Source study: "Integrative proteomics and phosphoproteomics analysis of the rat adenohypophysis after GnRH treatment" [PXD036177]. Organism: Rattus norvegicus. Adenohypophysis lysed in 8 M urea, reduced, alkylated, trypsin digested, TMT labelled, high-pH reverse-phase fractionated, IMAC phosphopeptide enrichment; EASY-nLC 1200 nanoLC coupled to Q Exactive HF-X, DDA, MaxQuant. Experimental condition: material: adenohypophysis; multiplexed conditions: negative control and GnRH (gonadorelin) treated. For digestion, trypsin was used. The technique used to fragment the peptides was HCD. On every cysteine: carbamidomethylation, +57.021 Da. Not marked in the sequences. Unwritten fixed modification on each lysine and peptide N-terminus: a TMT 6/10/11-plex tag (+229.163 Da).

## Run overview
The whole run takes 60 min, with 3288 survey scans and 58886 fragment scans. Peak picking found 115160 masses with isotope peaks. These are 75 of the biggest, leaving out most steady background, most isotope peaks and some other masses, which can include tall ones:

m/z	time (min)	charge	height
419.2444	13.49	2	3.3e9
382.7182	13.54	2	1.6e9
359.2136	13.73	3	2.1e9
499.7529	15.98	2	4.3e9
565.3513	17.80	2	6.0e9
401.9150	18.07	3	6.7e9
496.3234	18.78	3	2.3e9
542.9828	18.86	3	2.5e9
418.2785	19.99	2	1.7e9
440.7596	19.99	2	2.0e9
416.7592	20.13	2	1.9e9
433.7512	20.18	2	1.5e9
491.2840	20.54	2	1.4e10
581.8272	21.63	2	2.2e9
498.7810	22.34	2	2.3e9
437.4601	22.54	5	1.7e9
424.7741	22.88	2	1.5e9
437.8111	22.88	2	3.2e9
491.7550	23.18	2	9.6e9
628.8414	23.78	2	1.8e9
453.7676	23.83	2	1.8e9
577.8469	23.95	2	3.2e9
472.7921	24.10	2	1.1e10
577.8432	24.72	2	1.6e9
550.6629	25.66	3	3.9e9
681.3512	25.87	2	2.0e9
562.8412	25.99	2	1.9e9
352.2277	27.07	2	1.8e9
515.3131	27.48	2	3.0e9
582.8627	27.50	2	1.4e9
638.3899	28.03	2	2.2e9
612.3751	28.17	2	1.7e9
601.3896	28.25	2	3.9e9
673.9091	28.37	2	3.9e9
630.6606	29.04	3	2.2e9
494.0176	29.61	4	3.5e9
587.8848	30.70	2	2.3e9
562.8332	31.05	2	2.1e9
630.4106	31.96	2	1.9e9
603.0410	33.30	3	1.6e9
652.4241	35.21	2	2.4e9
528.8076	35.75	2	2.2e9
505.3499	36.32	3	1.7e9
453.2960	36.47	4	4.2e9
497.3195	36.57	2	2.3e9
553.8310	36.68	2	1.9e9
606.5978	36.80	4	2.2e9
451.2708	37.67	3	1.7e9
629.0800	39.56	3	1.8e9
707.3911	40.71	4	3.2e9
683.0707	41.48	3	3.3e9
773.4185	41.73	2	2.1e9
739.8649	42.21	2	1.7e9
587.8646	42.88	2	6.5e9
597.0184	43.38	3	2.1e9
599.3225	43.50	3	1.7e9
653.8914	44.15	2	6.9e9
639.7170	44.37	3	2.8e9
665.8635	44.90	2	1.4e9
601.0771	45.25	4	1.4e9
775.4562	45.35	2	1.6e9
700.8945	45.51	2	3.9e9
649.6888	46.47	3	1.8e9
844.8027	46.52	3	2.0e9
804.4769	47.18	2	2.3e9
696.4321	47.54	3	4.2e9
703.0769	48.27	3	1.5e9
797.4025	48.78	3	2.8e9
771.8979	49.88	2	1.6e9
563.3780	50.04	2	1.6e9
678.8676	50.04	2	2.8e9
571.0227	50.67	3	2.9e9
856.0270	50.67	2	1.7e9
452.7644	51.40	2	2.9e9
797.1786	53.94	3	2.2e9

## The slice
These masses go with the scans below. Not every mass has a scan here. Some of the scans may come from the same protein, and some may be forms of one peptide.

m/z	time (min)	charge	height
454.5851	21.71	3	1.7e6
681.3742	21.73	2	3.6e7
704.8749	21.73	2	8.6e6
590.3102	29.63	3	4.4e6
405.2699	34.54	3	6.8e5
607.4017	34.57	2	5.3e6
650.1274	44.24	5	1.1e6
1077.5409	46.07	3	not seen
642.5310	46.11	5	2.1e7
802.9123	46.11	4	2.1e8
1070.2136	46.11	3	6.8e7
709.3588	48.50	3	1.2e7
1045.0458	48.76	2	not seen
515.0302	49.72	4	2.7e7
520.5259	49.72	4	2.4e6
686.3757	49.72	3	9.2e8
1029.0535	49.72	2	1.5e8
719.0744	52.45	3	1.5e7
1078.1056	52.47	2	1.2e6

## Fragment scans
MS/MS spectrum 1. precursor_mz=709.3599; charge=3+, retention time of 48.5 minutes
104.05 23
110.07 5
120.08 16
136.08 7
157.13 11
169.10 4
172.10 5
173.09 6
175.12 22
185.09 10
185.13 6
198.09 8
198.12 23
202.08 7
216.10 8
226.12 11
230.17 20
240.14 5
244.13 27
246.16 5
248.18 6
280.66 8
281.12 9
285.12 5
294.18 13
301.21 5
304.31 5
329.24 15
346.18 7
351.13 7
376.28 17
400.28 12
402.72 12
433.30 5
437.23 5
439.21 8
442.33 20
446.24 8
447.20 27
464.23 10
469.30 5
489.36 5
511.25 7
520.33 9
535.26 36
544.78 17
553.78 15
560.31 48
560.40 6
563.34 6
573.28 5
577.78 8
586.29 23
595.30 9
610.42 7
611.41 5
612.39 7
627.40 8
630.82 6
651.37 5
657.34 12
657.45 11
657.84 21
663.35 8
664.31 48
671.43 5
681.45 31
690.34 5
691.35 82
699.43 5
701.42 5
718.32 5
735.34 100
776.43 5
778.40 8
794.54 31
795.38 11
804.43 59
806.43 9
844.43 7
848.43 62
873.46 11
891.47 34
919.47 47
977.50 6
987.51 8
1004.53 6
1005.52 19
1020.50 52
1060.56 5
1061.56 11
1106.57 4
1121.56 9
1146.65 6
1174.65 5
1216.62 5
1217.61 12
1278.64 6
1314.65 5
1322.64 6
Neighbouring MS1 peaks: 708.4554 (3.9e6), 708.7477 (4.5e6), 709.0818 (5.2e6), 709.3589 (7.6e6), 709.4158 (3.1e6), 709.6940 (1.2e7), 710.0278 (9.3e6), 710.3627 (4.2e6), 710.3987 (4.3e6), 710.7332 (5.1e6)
Suggested sequence: AVCMLSNTTAIAEAW(diox)AR 90%
From: Tubulin alpha-1A chain (Tuba1a, P68370) (or a close relative)
Assignments: {"104.05": "immonium M", "157.13": "internal-AI-CO", "173.09": "internal-TA", "175.12": "y1", "185.13": "internal-AI", "198.09": "internal-NT-H2O", "202.08": "internal-SN", "216.10": "internal-NT", "230.17": "cleaved tag", "246.16": "y2", "301.21": "b1", "400.28": "b2", "447.20": "y3-NH3", "464.23": "y3", "535.26": "y4", "560.31": "b3", "663.35": "a4", "664.31": "y5", "691.35": "b4", "718.32": "y6-NH3", "735.34": "y6", "804.43": "b5", "848.43": "y7", "873.46": "b6-H2O", "891.47": "b6", "919.47": "y8", "1005.52": "b7", "1121.56": "y10", "1278.64": "b10", "1322.64": "y12"}

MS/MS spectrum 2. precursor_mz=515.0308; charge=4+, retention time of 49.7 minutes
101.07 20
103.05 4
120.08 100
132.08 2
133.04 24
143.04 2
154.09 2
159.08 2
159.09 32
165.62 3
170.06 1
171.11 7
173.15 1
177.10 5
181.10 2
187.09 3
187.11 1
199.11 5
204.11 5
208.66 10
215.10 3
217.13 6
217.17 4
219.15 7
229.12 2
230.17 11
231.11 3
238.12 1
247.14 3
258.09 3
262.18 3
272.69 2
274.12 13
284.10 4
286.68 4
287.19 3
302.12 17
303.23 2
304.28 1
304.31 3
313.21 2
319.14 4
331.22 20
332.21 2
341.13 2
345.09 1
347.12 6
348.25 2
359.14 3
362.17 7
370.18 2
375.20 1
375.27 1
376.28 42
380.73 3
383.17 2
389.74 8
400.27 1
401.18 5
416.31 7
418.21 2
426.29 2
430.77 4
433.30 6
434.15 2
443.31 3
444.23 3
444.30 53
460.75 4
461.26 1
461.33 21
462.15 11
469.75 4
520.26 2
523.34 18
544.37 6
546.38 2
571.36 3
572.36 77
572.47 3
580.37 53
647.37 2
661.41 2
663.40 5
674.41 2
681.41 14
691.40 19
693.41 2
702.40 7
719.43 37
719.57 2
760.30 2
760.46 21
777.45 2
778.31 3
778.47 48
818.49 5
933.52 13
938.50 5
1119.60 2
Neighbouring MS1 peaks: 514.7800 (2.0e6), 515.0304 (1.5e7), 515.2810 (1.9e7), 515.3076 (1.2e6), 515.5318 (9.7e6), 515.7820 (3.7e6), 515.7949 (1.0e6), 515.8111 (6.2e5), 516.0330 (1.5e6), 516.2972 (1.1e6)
Suggested sequence: TIQFVDWCPTGFK 99%
From: Tubulin alpha-1A chain (Tuba1a, P68370) (or a close relative)
Assignments: {"101.07": "immonium Q", "120.08": "immonium F", "133.04": "immonium C(cam)", "159.08": "internal-TG", "159.09": "immonium W", "171.11": "internal-PT-CO", "181.10": "internal-PT-H2O", "199.11": "internal-PT", "215.10": "internal-VD", "219.15": "internal-FV-CO", "230.17": "cleaved tag", "247.14": "internal-FV", "258.09": "internal-CP", "262.18": "y2++", "274.12": "internal-DW-CO", "302.12": "internal-DW", "303.23": "a1", "331.22": "b1", "341.13": "internal-CPT-H2O", "347.12": "internal-WC", "359.14": "internal-CPT", "362.17": "internal-FVD", "376.28": "y1", "380.73": "y5-H2O++", "389.74": "y5++", "401.18": "internal-VDW", "416.31": "a2", "426.29": "b2-H2O", "444.30": "b2", "460.75": "y6-H2O++", "462.15": "internal-DWC", "469.75": "y6++", "523.34": "y2", "544.37": "a3", "572.36": "b3", "580.37": "y3", "663.40": "y4-H2O", "681.41": "y4", "702.40": "b4-NH3", "719.43": "b4", "760.46": "y5-H2O", "778.47": "y5", "818.49": "b5", "933.52": "b6", "938.50": "y6", "1119.60": "b7"}

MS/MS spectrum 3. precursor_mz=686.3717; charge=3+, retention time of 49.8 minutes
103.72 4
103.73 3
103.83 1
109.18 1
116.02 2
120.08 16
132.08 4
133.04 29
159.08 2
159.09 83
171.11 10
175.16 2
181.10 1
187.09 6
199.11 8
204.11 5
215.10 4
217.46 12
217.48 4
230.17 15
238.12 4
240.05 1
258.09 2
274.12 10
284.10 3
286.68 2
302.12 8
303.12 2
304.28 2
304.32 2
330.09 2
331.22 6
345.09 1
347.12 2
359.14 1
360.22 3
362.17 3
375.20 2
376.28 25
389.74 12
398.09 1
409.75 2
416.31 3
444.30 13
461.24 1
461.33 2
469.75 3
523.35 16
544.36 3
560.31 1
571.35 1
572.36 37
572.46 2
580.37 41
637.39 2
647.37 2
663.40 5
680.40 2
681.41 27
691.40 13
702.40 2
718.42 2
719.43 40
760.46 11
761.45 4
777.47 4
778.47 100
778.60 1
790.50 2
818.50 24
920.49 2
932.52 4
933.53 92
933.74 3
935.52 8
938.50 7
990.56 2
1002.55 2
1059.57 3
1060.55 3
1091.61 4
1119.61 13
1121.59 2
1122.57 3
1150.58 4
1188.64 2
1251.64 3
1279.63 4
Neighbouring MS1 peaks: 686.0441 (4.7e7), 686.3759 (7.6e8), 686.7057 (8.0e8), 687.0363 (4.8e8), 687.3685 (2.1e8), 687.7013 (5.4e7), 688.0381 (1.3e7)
The same neutral mass as scan 2, in a different charge state and at about the same time. Shared peaks include scan 2's y1, y2, y3, y4, y5, y5++, y6 and y6++.
Suggested sequence: TIQFVDWCPTGFK 99%
From: Tubulin alpha-1A chain (Tuba1a, P68370) (or a close relative)
Assignments: {"120.08": "immonium F", "133.04": "immonium C(cam)", "159.09": "immonium W", "171.11": "internal-PT-CO", "181.10": "internal-PT-H2O", "199.11": "internal-PT", "215.10": "internal-VD", "230.17": "cleaved tag", "258.09": "internal-CP", "274.12": "internal-DW-CO", "302.12": "internal-DW", "331.22": "b1", "347.12": "internal-WC", "359.14": "internal-CPT", "362.17": "internal-FVD", "375.20": "internal-QFV", "376.28": "y1", "389.74": "y5++", "416.31": "a2", "444.30": "b2", "461.24": "y6-NH3++", "469.75": "y6++", "523.35": "y2", "544.36": "a3", "572.36": "b3", "580.37": "y3", "663.40": "y4-H2O", "681.41": "y4", "702.40": "b4-NH3", "719.43": "b4", "760.46": "y5-H2O", "778.47": "y5", "790.50": "a5", "818.50": "b5", "920.49": "y6-H2O", "933.53": "b6", "938.50": "y6", "1091.61": "a7", "1119.61": "b7", "1251.64": "a8", "1279.63": "b8"}

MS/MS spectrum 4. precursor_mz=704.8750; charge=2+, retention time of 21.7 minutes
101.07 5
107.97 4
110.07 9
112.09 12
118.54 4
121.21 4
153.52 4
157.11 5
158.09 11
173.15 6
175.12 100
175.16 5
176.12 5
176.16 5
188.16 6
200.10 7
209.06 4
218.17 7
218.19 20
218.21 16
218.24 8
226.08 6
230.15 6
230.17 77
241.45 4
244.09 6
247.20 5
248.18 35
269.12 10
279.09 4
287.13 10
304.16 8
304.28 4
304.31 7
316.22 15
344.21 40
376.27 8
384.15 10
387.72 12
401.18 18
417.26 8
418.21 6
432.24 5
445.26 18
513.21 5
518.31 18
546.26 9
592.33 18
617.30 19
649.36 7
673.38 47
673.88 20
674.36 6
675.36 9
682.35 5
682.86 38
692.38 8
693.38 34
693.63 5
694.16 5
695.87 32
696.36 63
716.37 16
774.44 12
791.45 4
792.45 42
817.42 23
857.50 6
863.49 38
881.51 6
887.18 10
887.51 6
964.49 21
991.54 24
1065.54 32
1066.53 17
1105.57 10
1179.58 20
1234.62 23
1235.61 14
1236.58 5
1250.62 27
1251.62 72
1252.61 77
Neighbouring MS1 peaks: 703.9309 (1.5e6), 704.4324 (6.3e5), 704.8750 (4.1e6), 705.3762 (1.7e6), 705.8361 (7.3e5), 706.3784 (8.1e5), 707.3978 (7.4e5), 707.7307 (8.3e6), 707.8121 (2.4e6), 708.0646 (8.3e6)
Suggested sequence: NTFTVAQNER 99%
From: Sulfotransferase 1A1 (Sult1a1, P17988)
Assignments: {"101.07": "immonium Q", "112.09": "immonium R-NH3", "157.11": "y1-H2O", "158.09": "y1-NH3", "175.12": "y1", "200.10": "internal-AQ", "226.08": "internal-NE-H2O", "230.17": "cleaved tag", "244.09": "internal-NE", "287.13": "y2-NH3", "304.16": "y2", "316.22": "a1", "344.21": "b1", "401.18": "y3-NH3", "417.26": "a2", "418.21": "y3", "445.26": "b2", "546.26": "y4", "592.33": "b3", "617.30": "y5", "675.36": "b4-H2O", "693.38": "b4", "695.87": "p-H2O++", "696.36": "p-NH3++", "716.37": "y6", "774.44": "b5-H2O", "792.45": "b5", "817.42": "y7", "863.49": "b6", "964.49": "y8", "991.54": "b7", "1065.54": "y9", "1105.57": "b8", "1234.62": "b9"}

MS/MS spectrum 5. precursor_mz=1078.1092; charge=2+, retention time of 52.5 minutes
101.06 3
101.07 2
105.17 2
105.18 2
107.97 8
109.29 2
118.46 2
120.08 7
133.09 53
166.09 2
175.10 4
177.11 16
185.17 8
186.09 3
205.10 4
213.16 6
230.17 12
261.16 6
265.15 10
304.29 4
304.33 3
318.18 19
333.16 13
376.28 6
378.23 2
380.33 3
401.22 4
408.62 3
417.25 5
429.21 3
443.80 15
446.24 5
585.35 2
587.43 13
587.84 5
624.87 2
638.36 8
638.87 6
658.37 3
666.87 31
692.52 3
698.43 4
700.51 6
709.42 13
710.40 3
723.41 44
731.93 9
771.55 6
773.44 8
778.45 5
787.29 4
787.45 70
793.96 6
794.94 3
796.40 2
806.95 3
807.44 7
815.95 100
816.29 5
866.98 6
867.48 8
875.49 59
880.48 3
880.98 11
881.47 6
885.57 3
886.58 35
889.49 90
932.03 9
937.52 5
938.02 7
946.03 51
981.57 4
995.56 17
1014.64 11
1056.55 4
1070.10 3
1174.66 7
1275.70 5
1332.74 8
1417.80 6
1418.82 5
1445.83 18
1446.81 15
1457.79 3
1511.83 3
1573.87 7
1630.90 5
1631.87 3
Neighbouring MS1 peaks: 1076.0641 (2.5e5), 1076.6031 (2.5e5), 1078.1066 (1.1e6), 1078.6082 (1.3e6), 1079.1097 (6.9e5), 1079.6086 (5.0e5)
Suggested sequence: KLADQCTGLQGFLVF 99%
From: Tubulin alpha-1A chain (Tuba1a, P68370) (or a close relative)
Assignments: {"101.07": "immonium Q", "120.08": "immonium F", "166.09": "y1", "185.17": "internal-LV-CO", "186.09": "internal-QG", "205.10": "internal-GF", "213.16": "internal-LV", "230.17": "cleaved tag", "261.16": "internal-FL", "265.15": "y2", "318.18": "internal-GFL", "333.16": "internal-QGF", "378.23": "y3", "417.25": "internal-GFLV", "446.24": "internal-LQGF", "587.43": "b1", "638.36": "b7++", "666.87": "b8++", "700.51": "b2", "723.41": "b9++", "771.55": "b3", "778.45": "b10-H2O++", "787.45": "b10++", "806.95": "b11-H2O++", "807.44": "b11-NH3++", "815.95": "b11++", "880.98": "b12-NH3++", "886.58": "b4", "889.49": "b12++", "937.52": "b13-NH3++", "938.02": "b13-NH3++ isotope", "946.03": "b13++", "995.56": "b14++", "1014.64": "b5", "1174.66": "b6", "1275.70": "b7", "1332.74": "b8", "1445.83": "b9", "1573.87": "b10", "1630.90": "b11"}

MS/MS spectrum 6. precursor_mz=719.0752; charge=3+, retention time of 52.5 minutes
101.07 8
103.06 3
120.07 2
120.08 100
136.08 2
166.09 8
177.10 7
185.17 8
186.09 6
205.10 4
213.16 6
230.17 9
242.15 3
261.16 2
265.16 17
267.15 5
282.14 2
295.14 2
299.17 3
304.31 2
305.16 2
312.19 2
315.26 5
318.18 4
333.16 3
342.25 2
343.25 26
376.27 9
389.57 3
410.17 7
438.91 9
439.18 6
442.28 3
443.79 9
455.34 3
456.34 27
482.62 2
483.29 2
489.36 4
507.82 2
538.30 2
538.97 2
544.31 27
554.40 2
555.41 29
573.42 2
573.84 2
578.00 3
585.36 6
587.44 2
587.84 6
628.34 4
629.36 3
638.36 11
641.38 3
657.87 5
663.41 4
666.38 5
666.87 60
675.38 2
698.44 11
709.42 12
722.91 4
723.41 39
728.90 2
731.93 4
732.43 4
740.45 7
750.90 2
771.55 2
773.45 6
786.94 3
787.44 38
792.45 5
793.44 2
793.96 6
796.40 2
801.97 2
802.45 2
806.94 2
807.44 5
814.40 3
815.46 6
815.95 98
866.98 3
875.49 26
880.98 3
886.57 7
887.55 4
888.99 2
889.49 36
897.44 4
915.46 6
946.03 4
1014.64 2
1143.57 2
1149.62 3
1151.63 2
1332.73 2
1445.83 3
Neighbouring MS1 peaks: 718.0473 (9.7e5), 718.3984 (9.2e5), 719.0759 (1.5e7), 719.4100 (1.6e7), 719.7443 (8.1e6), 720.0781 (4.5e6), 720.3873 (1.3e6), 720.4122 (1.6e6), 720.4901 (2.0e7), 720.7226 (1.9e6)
The same neutral mass as scan 5, at another charge and at about the same time. Shared peaks include that scan's b9, b9++, b10++, b11++, b12++, b13++, y1 and y2.
Suggested sequence: KLADQCTGLQGFLVF 99%
From: Tubulin alpha-1A chain (Tuba1a, P68370) (or a close relative)
Assignments: {"101.07": "immonium Q", "120.08": "immonium F", "166.09": "y1", "177.10": "internal-GF-CO", "185.17": "internal-LV-CO", "186.09": "internal-QG", "205.10": "internal-GF", "213.16": "internal-LV", "230.17": "cleaved tag", "242.15": "internal-LQ", "261.16": "internal-FL", "265.16": "y2", "299.17": "internal-GLQ", "318.18": "internal-GFL", "333.16": "internal-QGF", "443.79": "b4++", "507.82": "b5++", "587.44": "b1", "587.84": "b6++", "629.36": "b7-H2O++", "638.36": "b7++", "657.87": "b8-H2O++", "666.87": "b8++", "723.41": "b9++", "771.55": "b3", "787.44": "b10++", "806.94": "b11-H2O++", "807.44": "b11-NH3++", "815.95": "b11++", "886.57": "b4", "889.49": "b12++", "946.03": "b13++", "1014.64": "b5", "1332.73": "b8", "1445.83": "b9"}

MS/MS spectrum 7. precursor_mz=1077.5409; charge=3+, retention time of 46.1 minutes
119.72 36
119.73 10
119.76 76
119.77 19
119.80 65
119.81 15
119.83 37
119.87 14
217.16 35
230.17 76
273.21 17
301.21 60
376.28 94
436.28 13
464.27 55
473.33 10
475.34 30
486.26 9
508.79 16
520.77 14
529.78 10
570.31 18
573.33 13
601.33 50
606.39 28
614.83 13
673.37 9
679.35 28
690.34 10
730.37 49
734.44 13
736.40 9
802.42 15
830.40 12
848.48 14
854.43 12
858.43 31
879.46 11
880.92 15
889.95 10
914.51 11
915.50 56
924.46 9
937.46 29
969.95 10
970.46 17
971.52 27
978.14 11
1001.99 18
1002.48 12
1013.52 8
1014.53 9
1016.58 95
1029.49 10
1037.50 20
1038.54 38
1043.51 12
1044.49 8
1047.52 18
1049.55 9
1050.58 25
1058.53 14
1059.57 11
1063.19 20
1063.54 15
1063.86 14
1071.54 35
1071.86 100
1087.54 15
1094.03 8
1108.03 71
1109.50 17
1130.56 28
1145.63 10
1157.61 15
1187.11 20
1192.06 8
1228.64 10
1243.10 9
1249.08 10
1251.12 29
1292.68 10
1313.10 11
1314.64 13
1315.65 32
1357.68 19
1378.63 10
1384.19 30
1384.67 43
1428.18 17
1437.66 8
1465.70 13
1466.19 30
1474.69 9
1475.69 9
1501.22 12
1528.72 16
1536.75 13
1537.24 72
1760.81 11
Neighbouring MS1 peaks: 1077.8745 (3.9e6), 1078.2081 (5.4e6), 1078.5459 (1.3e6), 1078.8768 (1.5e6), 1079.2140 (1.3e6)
Suggested sequence: no reliable match

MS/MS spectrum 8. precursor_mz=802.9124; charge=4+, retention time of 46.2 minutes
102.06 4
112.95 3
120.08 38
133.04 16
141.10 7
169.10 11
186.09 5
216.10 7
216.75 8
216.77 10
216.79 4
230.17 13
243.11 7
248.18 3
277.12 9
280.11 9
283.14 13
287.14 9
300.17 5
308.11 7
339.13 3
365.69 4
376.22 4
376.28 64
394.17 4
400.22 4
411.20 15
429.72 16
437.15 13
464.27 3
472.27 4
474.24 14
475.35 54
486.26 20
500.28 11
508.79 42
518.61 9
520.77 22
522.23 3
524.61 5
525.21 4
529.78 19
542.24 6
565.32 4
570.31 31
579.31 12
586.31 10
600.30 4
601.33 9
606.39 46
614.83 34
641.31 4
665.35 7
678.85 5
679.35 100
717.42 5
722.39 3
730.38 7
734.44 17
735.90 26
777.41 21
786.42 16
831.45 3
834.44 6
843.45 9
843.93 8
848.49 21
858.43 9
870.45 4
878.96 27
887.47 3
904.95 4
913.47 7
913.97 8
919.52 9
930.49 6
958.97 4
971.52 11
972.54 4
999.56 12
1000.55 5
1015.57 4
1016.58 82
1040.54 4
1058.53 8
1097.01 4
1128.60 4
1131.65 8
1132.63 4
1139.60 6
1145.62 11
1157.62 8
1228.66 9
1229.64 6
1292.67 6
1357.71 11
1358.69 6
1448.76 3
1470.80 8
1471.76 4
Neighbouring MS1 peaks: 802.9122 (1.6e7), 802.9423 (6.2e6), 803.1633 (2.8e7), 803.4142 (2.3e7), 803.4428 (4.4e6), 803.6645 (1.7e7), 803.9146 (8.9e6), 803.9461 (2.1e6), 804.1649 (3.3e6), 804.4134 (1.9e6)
Suggested sequence: AYHEQLSVAEITNACFEPANQMVK 99%
From: Tubulin alpha-1A chain (Tuba1a, P68370) (or a close relative)
Assignments: {"102.06": "immonium E", "120.08": "immonium F", "133.04": "immonium C(cam)", "141.10": "internal-PA-CO", "169.10": "internal-PA", "186.09": "internal-NA", "216.10": "internal-TN", "230.17": "cleaved tag", "243.11": "internal-NQ", "277.12": "internal-FE", "280.11": "internal-CF-CO", "283.14": "internal-PAN", "287.14": "internal-TNA", "308.11": "internal-CF", "365.69": "b4++", "376.28": "y1", "400.22": "internal-ITNA", "411.20": "internal-PANQ", "429.72": "b5++", "437.15": "internal-CFE", "464.27": "b2", "475.35": "y2", "486.26": "b6++", "500.28": "y7-NH3++", "508.79": "y7++", "520.77": "b7-H2O++", "529.78": "b7++", "542.24": "internal-PANQM", "570.31": "b8-H2O++", "579.31": "b8++", "601.33": "b3", "606.39": "y3", "614.83": "b9++", "641.31": "internal-PANQMV", "679.35": "b10++", "717.42": "y4-NH3", "730.38": "b4", "734.44": "y4", "735.90": "b11++", "777.41": "b12-H2O++", "786.42": "b12++", "831.45": "y5-NH3", "834.44": "b13-H2O++", "843.45": "b13++", "848.49": "y5", "858.43": "b5", "870.45": "b14-NH3++", "878.96": "b14++", "919.52": "y6", "958.97": "b15++", "971.52": "b6", "999.56": "y7-NH3", "1016.58": "y7", "1040.54": "b7-H2O", "1128.60": "y8-NH3", "1139.60": "b8-H2O", "1145.62": "y8", "1157.62": "b8", "1228.66": "b9", "1292.67": "y9", "1357.71": "b10", "1470.80": "b11"}

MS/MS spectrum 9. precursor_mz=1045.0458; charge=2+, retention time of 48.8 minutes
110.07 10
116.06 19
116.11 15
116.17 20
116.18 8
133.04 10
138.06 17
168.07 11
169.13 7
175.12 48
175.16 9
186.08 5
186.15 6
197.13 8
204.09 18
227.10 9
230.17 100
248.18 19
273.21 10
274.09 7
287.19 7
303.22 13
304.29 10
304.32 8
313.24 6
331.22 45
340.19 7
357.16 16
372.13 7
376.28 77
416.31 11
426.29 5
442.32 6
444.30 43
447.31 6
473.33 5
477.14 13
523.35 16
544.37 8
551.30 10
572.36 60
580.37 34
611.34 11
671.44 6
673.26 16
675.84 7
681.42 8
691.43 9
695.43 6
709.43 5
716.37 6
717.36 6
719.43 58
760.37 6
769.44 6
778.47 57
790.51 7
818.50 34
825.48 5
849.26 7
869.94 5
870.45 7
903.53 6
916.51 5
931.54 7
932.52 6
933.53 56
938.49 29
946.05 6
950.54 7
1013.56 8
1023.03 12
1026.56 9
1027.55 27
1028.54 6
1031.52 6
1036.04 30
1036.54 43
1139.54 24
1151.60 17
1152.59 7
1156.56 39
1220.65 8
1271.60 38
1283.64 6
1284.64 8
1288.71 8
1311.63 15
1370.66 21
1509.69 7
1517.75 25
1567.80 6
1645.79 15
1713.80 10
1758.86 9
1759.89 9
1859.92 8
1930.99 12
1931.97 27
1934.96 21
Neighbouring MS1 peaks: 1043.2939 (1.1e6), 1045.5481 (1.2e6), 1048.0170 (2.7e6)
Compared with scan 2, this peptide measures about 31.98 Da heavier. The peaks in common include scan 2's b5, b6, y1, y2, y3, y4, y5 and y6. Shifted by that mass: that scan's b7 to 1151.60.
Suggested sequence: TIQFVDW(diox)CPTGFK 90%
From: Tubulin alpha-1A chain (Tuba1a, P68370) (or a close relative)
Assignments: {"133.04": "immonium C(cam)", "230.17": "cleaved tag", "303.22": "a1", "331.22": "b1", "376.28": "y1", "416.31": "a2", "426.29": "b2-H2O", "444.30": "b2", "523.35": "y2", "544.37": "a3", "572.36": "b3", "580.37": "y3", "681.42": "y4", "719.43": "b4", "778.47": "y5", "818.50": "b5", "916.51": "b6-NH3", "933.53": "b6", "938.49": "y6", "1036.04": "p-H2O++", "1036.54": "p-NH3++", "1139.54": "y7-NH3", "1151.60": "b7", "1156.56": "y7", "1271.60": "y8", "1283.64": "a8", "1284.64": "a8 isotope", "1311.63": "b8", "1370.66": "y9", "1517.75": "y10", "1645.79": "y11", "1713.80": "b12", "1758.86": "y12"}

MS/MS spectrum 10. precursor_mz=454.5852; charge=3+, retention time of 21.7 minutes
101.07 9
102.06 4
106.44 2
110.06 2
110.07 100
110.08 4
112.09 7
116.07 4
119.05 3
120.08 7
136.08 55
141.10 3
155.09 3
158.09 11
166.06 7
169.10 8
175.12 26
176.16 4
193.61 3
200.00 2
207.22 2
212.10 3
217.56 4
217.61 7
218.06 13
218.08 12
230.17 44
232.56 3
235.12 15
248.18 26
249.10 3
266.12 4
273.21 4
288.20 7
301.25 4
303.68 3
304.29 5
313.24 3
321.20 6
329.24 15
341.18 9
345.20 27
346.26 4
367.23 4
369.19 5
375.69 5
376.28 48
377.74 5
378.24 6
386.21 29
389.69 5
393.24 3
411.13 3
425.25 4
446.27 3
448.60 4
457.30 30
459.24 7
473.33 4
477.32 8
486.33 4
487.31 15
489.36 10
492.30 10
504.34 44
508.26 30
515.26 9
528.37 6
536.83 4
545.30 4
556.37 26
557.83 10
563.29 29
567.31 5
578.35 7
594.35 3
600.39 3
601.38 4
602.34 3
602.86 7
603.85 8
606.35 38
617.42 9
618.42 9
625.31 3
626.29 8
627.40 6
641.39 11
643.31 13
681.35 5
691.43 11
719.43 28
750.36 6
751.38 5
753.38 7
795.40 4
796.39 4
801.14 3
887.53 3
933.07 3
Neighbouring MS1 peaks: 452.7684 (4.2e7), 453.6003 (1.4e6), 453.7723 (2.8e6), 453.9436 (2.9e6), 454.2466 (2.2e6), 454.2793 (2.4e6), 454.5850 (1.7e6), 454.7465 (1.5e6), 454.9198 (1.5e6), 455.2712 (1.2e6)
Suggested sequence: VQVYQEPNR 99%
From: Phosphoribosyl pyrophosphate synthase-associated protein 2 (Prpsap2, O08618)
Assignments: {"101.07": "immonium Q", "102.06": "immonium E", "112.09": "immonium R-NH3", "136.08": "immonium Y", "158.09": "y1-NH3", "175.12": "y1", "193.61": "y3++", "230.17": "cleaved tag", "301.25": "a1", "329.24": "b1", "369.19": "y3-NH3", "386.21": "y3", "457.30": "b2", "515.26": "y4", "528.37": "a3", "556.37": "b3", "625.31": "y5-H2O", "626.29": "y5-NH3", "643.31": "y5", "691.43": "a4", "719.43": "b4"}

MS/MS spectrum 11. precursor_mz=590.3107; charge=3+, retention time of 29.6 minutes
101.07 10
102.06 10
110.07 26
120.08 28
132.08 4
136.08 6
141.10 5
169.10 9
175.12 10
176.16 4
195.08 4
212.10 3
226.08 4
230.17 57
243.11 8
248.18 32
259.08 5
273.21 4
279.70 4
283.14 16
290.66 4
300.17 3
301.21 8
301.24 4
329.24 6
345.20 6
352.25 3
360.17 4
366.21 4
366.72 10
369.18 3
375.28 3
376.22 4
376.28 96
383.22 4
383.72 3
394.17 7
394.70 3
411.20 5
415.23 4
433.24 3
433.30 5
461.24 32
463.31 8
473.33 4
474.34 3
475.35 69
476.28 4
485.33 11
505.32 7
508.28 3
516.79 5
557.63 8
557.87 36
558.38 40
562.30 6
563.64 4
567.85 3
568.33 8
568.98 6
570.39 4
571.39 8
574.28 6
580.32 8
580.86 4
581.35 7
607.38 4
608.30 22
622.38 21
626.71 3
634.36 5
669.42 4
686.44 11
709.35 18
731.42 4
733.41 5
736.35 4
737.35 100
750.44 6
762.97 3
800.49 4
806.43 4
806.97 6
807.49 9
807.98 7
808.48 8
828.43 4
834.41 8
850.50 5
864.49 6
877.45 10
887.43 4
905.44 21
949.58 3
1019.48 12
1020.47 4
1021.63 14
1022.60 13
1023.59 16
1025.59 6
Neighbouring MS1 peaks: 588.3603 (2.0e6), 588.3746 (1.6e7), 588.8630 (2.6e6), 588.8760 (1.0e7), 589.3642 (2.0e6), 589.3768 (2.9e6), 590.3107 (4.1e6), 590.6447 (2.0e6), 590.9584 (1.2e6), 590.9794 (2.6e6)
Suggested sequence: ACFEPANQM(ox)VK 99%
From: Tubulin alpha-1A chain (Tuba1a, P68370) (or a close relative)
Assignments: {"101.07": "immonium Q", "102.06": "immonium E", "120.08": "immonium F", "141.10": "internal-PA-CO", "169.10": "internal-PA", "230.17": "cleaved tag", "243.11": "internal-NQ", "273.21": "a1", "283.14": "internal-PAN", "301.21": "b1", "376.28": "y1", "411.20": "internal-PANQ", "433.24": "a2", "461.24": "b2", "475.35": "y2", "508.28": "y7-NH3++", "516.79": "y7++", "568.98": "p-CH4SO+++", "580.32": "a3", "622.38": "y3", "686.44": "y4-CH4SO", "709.35": "a4", "733.41": "y4-NH3", "737.35": "b4", "750.44": "y4", "800.49": "y5-CH4SO", "834.41": "b5", "864.49": "y5", "887.43": "b6-H2O", "905.44": "b6", "1019.48": "b7"}

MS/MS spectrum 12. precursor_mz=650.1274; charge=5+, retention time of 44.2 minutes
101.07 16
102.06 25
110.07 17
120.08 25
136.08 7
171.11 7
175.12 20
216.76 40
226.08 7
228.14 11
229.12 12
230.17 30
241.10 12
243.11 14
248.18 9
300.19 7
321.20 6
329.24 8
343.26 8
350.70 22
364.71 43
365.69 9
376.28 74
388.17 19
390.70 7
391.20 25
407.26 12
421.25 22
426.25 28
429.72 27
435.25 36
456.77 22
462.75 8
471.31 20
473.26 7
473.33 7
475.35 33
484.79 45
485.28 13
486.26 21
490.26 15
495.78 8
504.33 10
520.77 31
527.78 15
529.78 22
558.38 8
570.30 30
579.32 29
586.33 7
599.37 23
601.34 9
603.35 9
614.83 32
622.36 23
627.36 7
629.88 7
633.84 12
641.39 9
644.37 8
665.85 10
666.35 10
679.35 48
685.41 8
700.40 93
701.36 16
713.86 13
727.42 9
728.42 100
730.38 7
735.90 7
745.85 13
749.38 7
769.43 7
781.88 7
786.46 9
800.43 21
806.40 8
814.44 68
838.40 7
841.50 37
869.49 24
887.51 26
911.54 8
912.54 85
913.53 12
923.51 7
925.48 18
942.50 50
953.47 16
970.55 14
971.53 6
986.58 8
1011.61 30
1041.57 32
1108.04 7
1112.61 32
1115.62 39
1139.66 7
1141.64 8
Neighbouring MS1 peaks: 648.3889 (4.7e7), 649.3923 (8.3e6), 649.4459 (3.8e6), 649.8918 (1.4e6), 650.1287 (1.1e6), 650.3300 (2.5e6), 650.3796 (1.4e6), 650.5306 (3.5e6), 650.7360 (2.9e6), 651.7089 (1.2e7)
Relative to scan 8, this peptide measures about 37.98 Da heavier. The peaks in common include scan 8's b6++, b7++, b8++, b9++, b10++, b11++, y1 and y2.
Suggested sequence: AYHEQLSVAEITNACFEPANQM(ox)VK plus a sodium ion in place of a proton (+21.982 Da), site not determined 80%; else AYHEQLSVAEITNACFEP(ox)ANQMVK plus a sodium ion in place of a proton (+21.982 Da), site not determined 5%
Localization is not certain.
From: Tubulin alpha-1A chain (Tuba1a, P68370) (or a close relative)
Assignments, taking the likeliest candidate: {"101.07": "immonium Q", "102.06": "immonium E", "110.07": "immonium H", "120.08": "immonium F", "136.08": "immonium Y", "230.17": "cleaved tag", "365.69": "b4++", "376.28": "y1", "429.72": "b5++", "475.35": "y2", "486.26": "b6++", "520.77": "b7-H2O++", "529.78": "b7++", "558.38": "y3-CH4SO", "570.30": "b8-H2O++", "579.32": "b8++", "601.34": "b3", "614.83": "b9++", "633.84": "y9-CH4SO++", "665.85": "y9++", "666.35": "y9++ isotope", "679.35": "b10++", "713.86": "y10-CH4SO++", "730.38": "b4", "735.90": "b11++", "745.85": "y10++", "806.40": "y12-CH4SO++", "838.40": "y12++", "971.53": "b6", "1108.04": "b17++"}

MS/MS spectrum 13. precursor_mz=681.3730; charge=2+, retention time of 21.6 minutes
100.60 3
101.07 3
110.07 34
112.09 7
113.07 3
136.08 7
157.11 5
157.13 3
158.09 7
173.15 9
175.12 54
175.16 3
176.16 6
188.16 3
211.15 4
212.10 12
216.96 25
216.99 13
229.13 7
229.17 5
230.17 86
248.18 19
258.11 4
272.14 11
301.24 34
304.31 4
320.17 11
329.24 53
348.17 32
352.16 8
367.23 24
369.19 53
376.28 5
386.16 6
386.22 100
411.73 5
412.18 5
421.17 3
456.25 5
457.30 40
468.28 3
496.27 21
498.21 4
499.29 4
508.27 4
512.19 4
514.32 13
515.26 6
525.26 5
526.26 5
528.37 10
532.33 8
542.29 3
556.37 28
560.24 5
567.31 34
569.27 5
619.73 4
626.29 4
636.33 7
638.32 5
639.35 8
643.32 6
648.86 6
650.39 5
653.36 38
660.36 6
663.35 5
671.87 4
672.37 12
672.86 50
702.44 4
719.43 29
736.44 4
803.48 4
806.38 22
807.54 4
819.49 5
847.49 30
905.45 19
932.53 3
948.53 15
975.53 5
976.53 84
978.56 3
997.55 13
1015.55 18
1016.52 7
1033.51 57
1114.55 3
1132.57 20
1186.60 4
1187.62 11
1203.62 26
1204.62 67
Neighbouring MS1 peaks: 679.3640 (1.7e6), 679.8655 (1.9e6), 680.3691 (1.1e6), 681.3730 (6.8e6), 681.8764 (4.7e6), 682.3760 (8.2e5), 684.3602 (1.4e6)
The same neutral mass as scan 10, in a different charge state and at about the same time. Shared peaks include scan 10's b1, b2, b3, b4, y1, y3, y4 and y5.
Suggested sequence: VQVYQEPNR 99%
From: Phosphoribosyl pyrophosphate synthase-associated protein 2 (Prpsap2, O08618)
Assignments: {"101.07": "immonium Q", "112.09": "immonium R-NH3", "136.08": "immonium Y", "157.11": "y1-H2O", "158.09": "y1-NH3", "175.12": "y1", "212.10": "internal-PN", "230.17": "cleaved tag", "258.11": "internal-QE", "272.14": "y2-NH3", "301.24": "a1", "329.24": "b1", "369.19": "y3-NH3", "386.22": "y3", "421.17": "internal-YQE", "457.30": "b2", "515.26": "y4", "528.37": "a3", "556.37": "b3", "626.29": "y5-NH3", "643.32": "y5", "672.37": "p-H2O++", "672.86": "p-NH3++", "719.43": "b4", "806.38": "y6", "819.49": "a5", "847.49": "b5", "905.45": "y7", "976.53": "b6", "1033.51": "y8"}

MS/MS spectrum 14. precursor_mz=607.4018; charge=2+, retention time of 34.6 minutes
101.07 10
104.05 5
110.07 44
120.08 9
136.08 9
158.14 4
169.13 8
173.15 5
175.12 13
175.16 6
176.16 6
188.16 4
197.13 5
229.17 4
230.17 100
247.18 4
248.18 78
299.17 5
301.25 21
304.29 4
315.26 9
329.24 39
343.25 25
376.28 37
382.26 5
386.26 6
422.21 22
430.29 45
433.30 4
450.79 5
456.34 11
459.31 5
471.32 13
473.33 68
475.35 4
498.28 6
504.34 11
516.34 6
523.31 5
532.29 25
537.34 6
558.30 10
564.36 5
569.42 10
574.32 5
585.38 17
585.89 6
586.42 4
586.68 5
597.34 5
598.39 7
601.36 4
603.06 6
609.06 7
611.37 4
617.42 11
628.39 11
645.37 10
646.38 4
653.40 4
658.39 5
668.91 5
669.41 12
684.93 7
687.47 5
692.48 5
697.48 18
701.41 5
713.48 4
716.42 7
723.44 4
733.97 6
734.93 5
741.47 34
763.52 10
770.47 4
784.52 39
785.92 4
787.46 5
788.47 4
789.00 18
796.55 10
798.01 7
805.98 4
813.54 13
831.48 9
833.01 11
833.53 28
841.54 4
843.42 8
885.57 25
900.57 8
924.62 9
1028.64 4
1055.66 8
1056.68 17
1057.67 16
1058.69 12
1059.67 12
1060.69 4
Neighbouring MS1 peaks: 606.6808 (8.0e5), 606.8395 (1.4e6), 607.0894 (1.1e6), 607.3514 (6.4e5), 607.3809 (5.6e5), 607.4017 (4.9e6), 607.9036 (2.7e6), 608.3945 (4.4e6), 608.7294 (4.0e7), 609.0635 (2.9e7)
Suggested sequence: VTPTLPK 99%
From: Histone lysine demethylase PHF8 (Phf8, D4AD31)
Assignments: {"230.17": "cleaved tag", "301.25": "a1", "329.24": "b1", "376.28": "y1", "430.29": "b2", "473.33": "y2", "586.42": "y3", "598.39": "p-H2O++", "628.39": "b4", "687.47": "y4", "713.48": "a5", "741.47": "b5", "784.52": "y5", "885.57": "y6"}

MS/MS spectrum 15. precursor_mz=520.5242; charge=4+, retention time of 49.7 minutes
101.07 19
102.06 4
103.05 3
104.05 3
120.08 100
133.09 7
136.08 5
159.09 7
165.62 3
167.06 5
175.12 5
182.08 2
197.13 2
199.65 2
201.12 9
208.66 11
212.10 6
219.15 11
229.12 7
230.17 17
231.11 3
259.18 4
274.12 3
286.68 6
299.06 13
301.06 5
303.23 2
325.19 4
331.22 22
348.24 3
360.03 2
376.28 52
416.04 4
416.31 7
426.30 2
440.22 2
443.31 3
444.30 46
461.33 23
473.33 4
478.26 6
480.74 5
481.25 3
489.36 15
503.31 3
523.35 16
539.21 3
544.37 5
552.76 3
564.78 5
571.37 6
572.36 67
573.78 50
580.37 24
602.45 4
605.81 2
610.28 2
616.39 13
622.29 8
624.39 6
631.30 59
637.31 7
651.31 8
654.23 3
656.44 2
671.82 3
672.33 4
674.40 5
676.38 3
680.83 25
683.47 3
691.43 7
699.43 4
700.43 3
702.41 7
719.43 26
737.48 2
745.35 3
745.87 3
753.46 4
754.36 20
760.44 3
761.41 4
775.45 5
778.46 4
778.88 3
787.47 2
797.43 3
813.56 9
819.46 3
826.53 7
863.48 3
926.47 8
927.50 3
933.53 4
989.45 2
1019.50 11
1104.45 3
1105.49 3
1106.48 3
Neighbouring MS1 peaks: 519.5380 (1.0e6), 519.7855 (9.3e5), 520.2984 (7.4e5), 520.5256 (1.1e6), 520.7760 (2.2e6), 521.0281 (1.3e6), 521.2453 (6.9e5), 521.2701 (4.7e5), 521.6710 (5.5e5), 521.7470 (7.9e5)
Suggested sequence: unidentified

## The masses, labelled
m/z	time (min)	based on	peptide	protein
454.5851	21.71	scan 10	VQVYQEPNR	Prpsap2
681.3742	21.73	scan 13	VQVYQEPNR	Prpsap2
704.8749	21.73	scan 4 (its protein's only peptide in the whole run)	NTFTVAQNER	Sult1a1 (rests on one peptide)
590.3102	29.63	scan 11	ACFEPANQM(ox)VK	Tuba1a (or a close relative)
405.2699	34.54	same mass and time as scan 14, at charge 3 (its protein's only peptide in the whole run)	VTPTLPK	Phf8 (rests on one peptide)
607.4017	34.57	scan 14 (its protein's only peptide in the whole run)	VTPTLPK	Phf8 (rests on one peptide)
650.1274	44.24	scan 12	AYHEQLSVAEITNACFEPANQM(ox)VK plus a sodium ion in place of a proton (+21.982 Da), site not determined (site uncertain)	Tuba1a (or a close relative)
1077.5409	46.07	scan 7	unknown	-
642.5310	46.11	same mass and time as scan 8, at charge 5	AYHEQLSVAEITNACFEPANQMVK	Tuba1a (or a close relative)
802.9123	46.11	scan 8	AYHEQLSVAEITNACFEPANQMVK	Tuba1a (or a close relative)
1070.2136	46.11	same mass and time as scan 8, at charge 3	AYHEQLSVAEITNACFEPANQMVK	Tuba1a (or a close relative)
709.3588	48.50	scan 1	AVCMLSNTTAIAEAW(diox)AR	Tuba1a (or a close relative)
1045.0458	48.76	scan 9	TIQFVDW(diox)CPTGFK	Tuba1a (or a close relative)
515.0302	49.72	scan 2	TIQFVDWCPTGFK	Tuba1a (or a close relative)
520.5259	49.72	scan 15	unknown	-
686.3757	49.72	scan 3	TIQFVDWCPTGFK	Tuba1a (or a close relative)
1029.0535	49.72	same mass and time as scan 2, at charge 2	TIQFVDWCPTGFK	Tuba1a (or a close relative)
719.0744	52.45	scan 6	KLADQCTGLQGFLVF	Tuba1a (or a close relative)
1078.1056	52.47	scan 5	KLADQCTGLQGFLVF	Tuba1a (or a close relative)

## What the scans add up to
- Scans 1, 2, 3, 5, 6, 8, 9, 11 and 12: 5 peptides of Tubulin alpha-1A chain (Tuba1a, P68370). These scans cover residues 124-138, 281-304, 340-352 and 374-390 of its 451 residues. Each could also come from a close relative.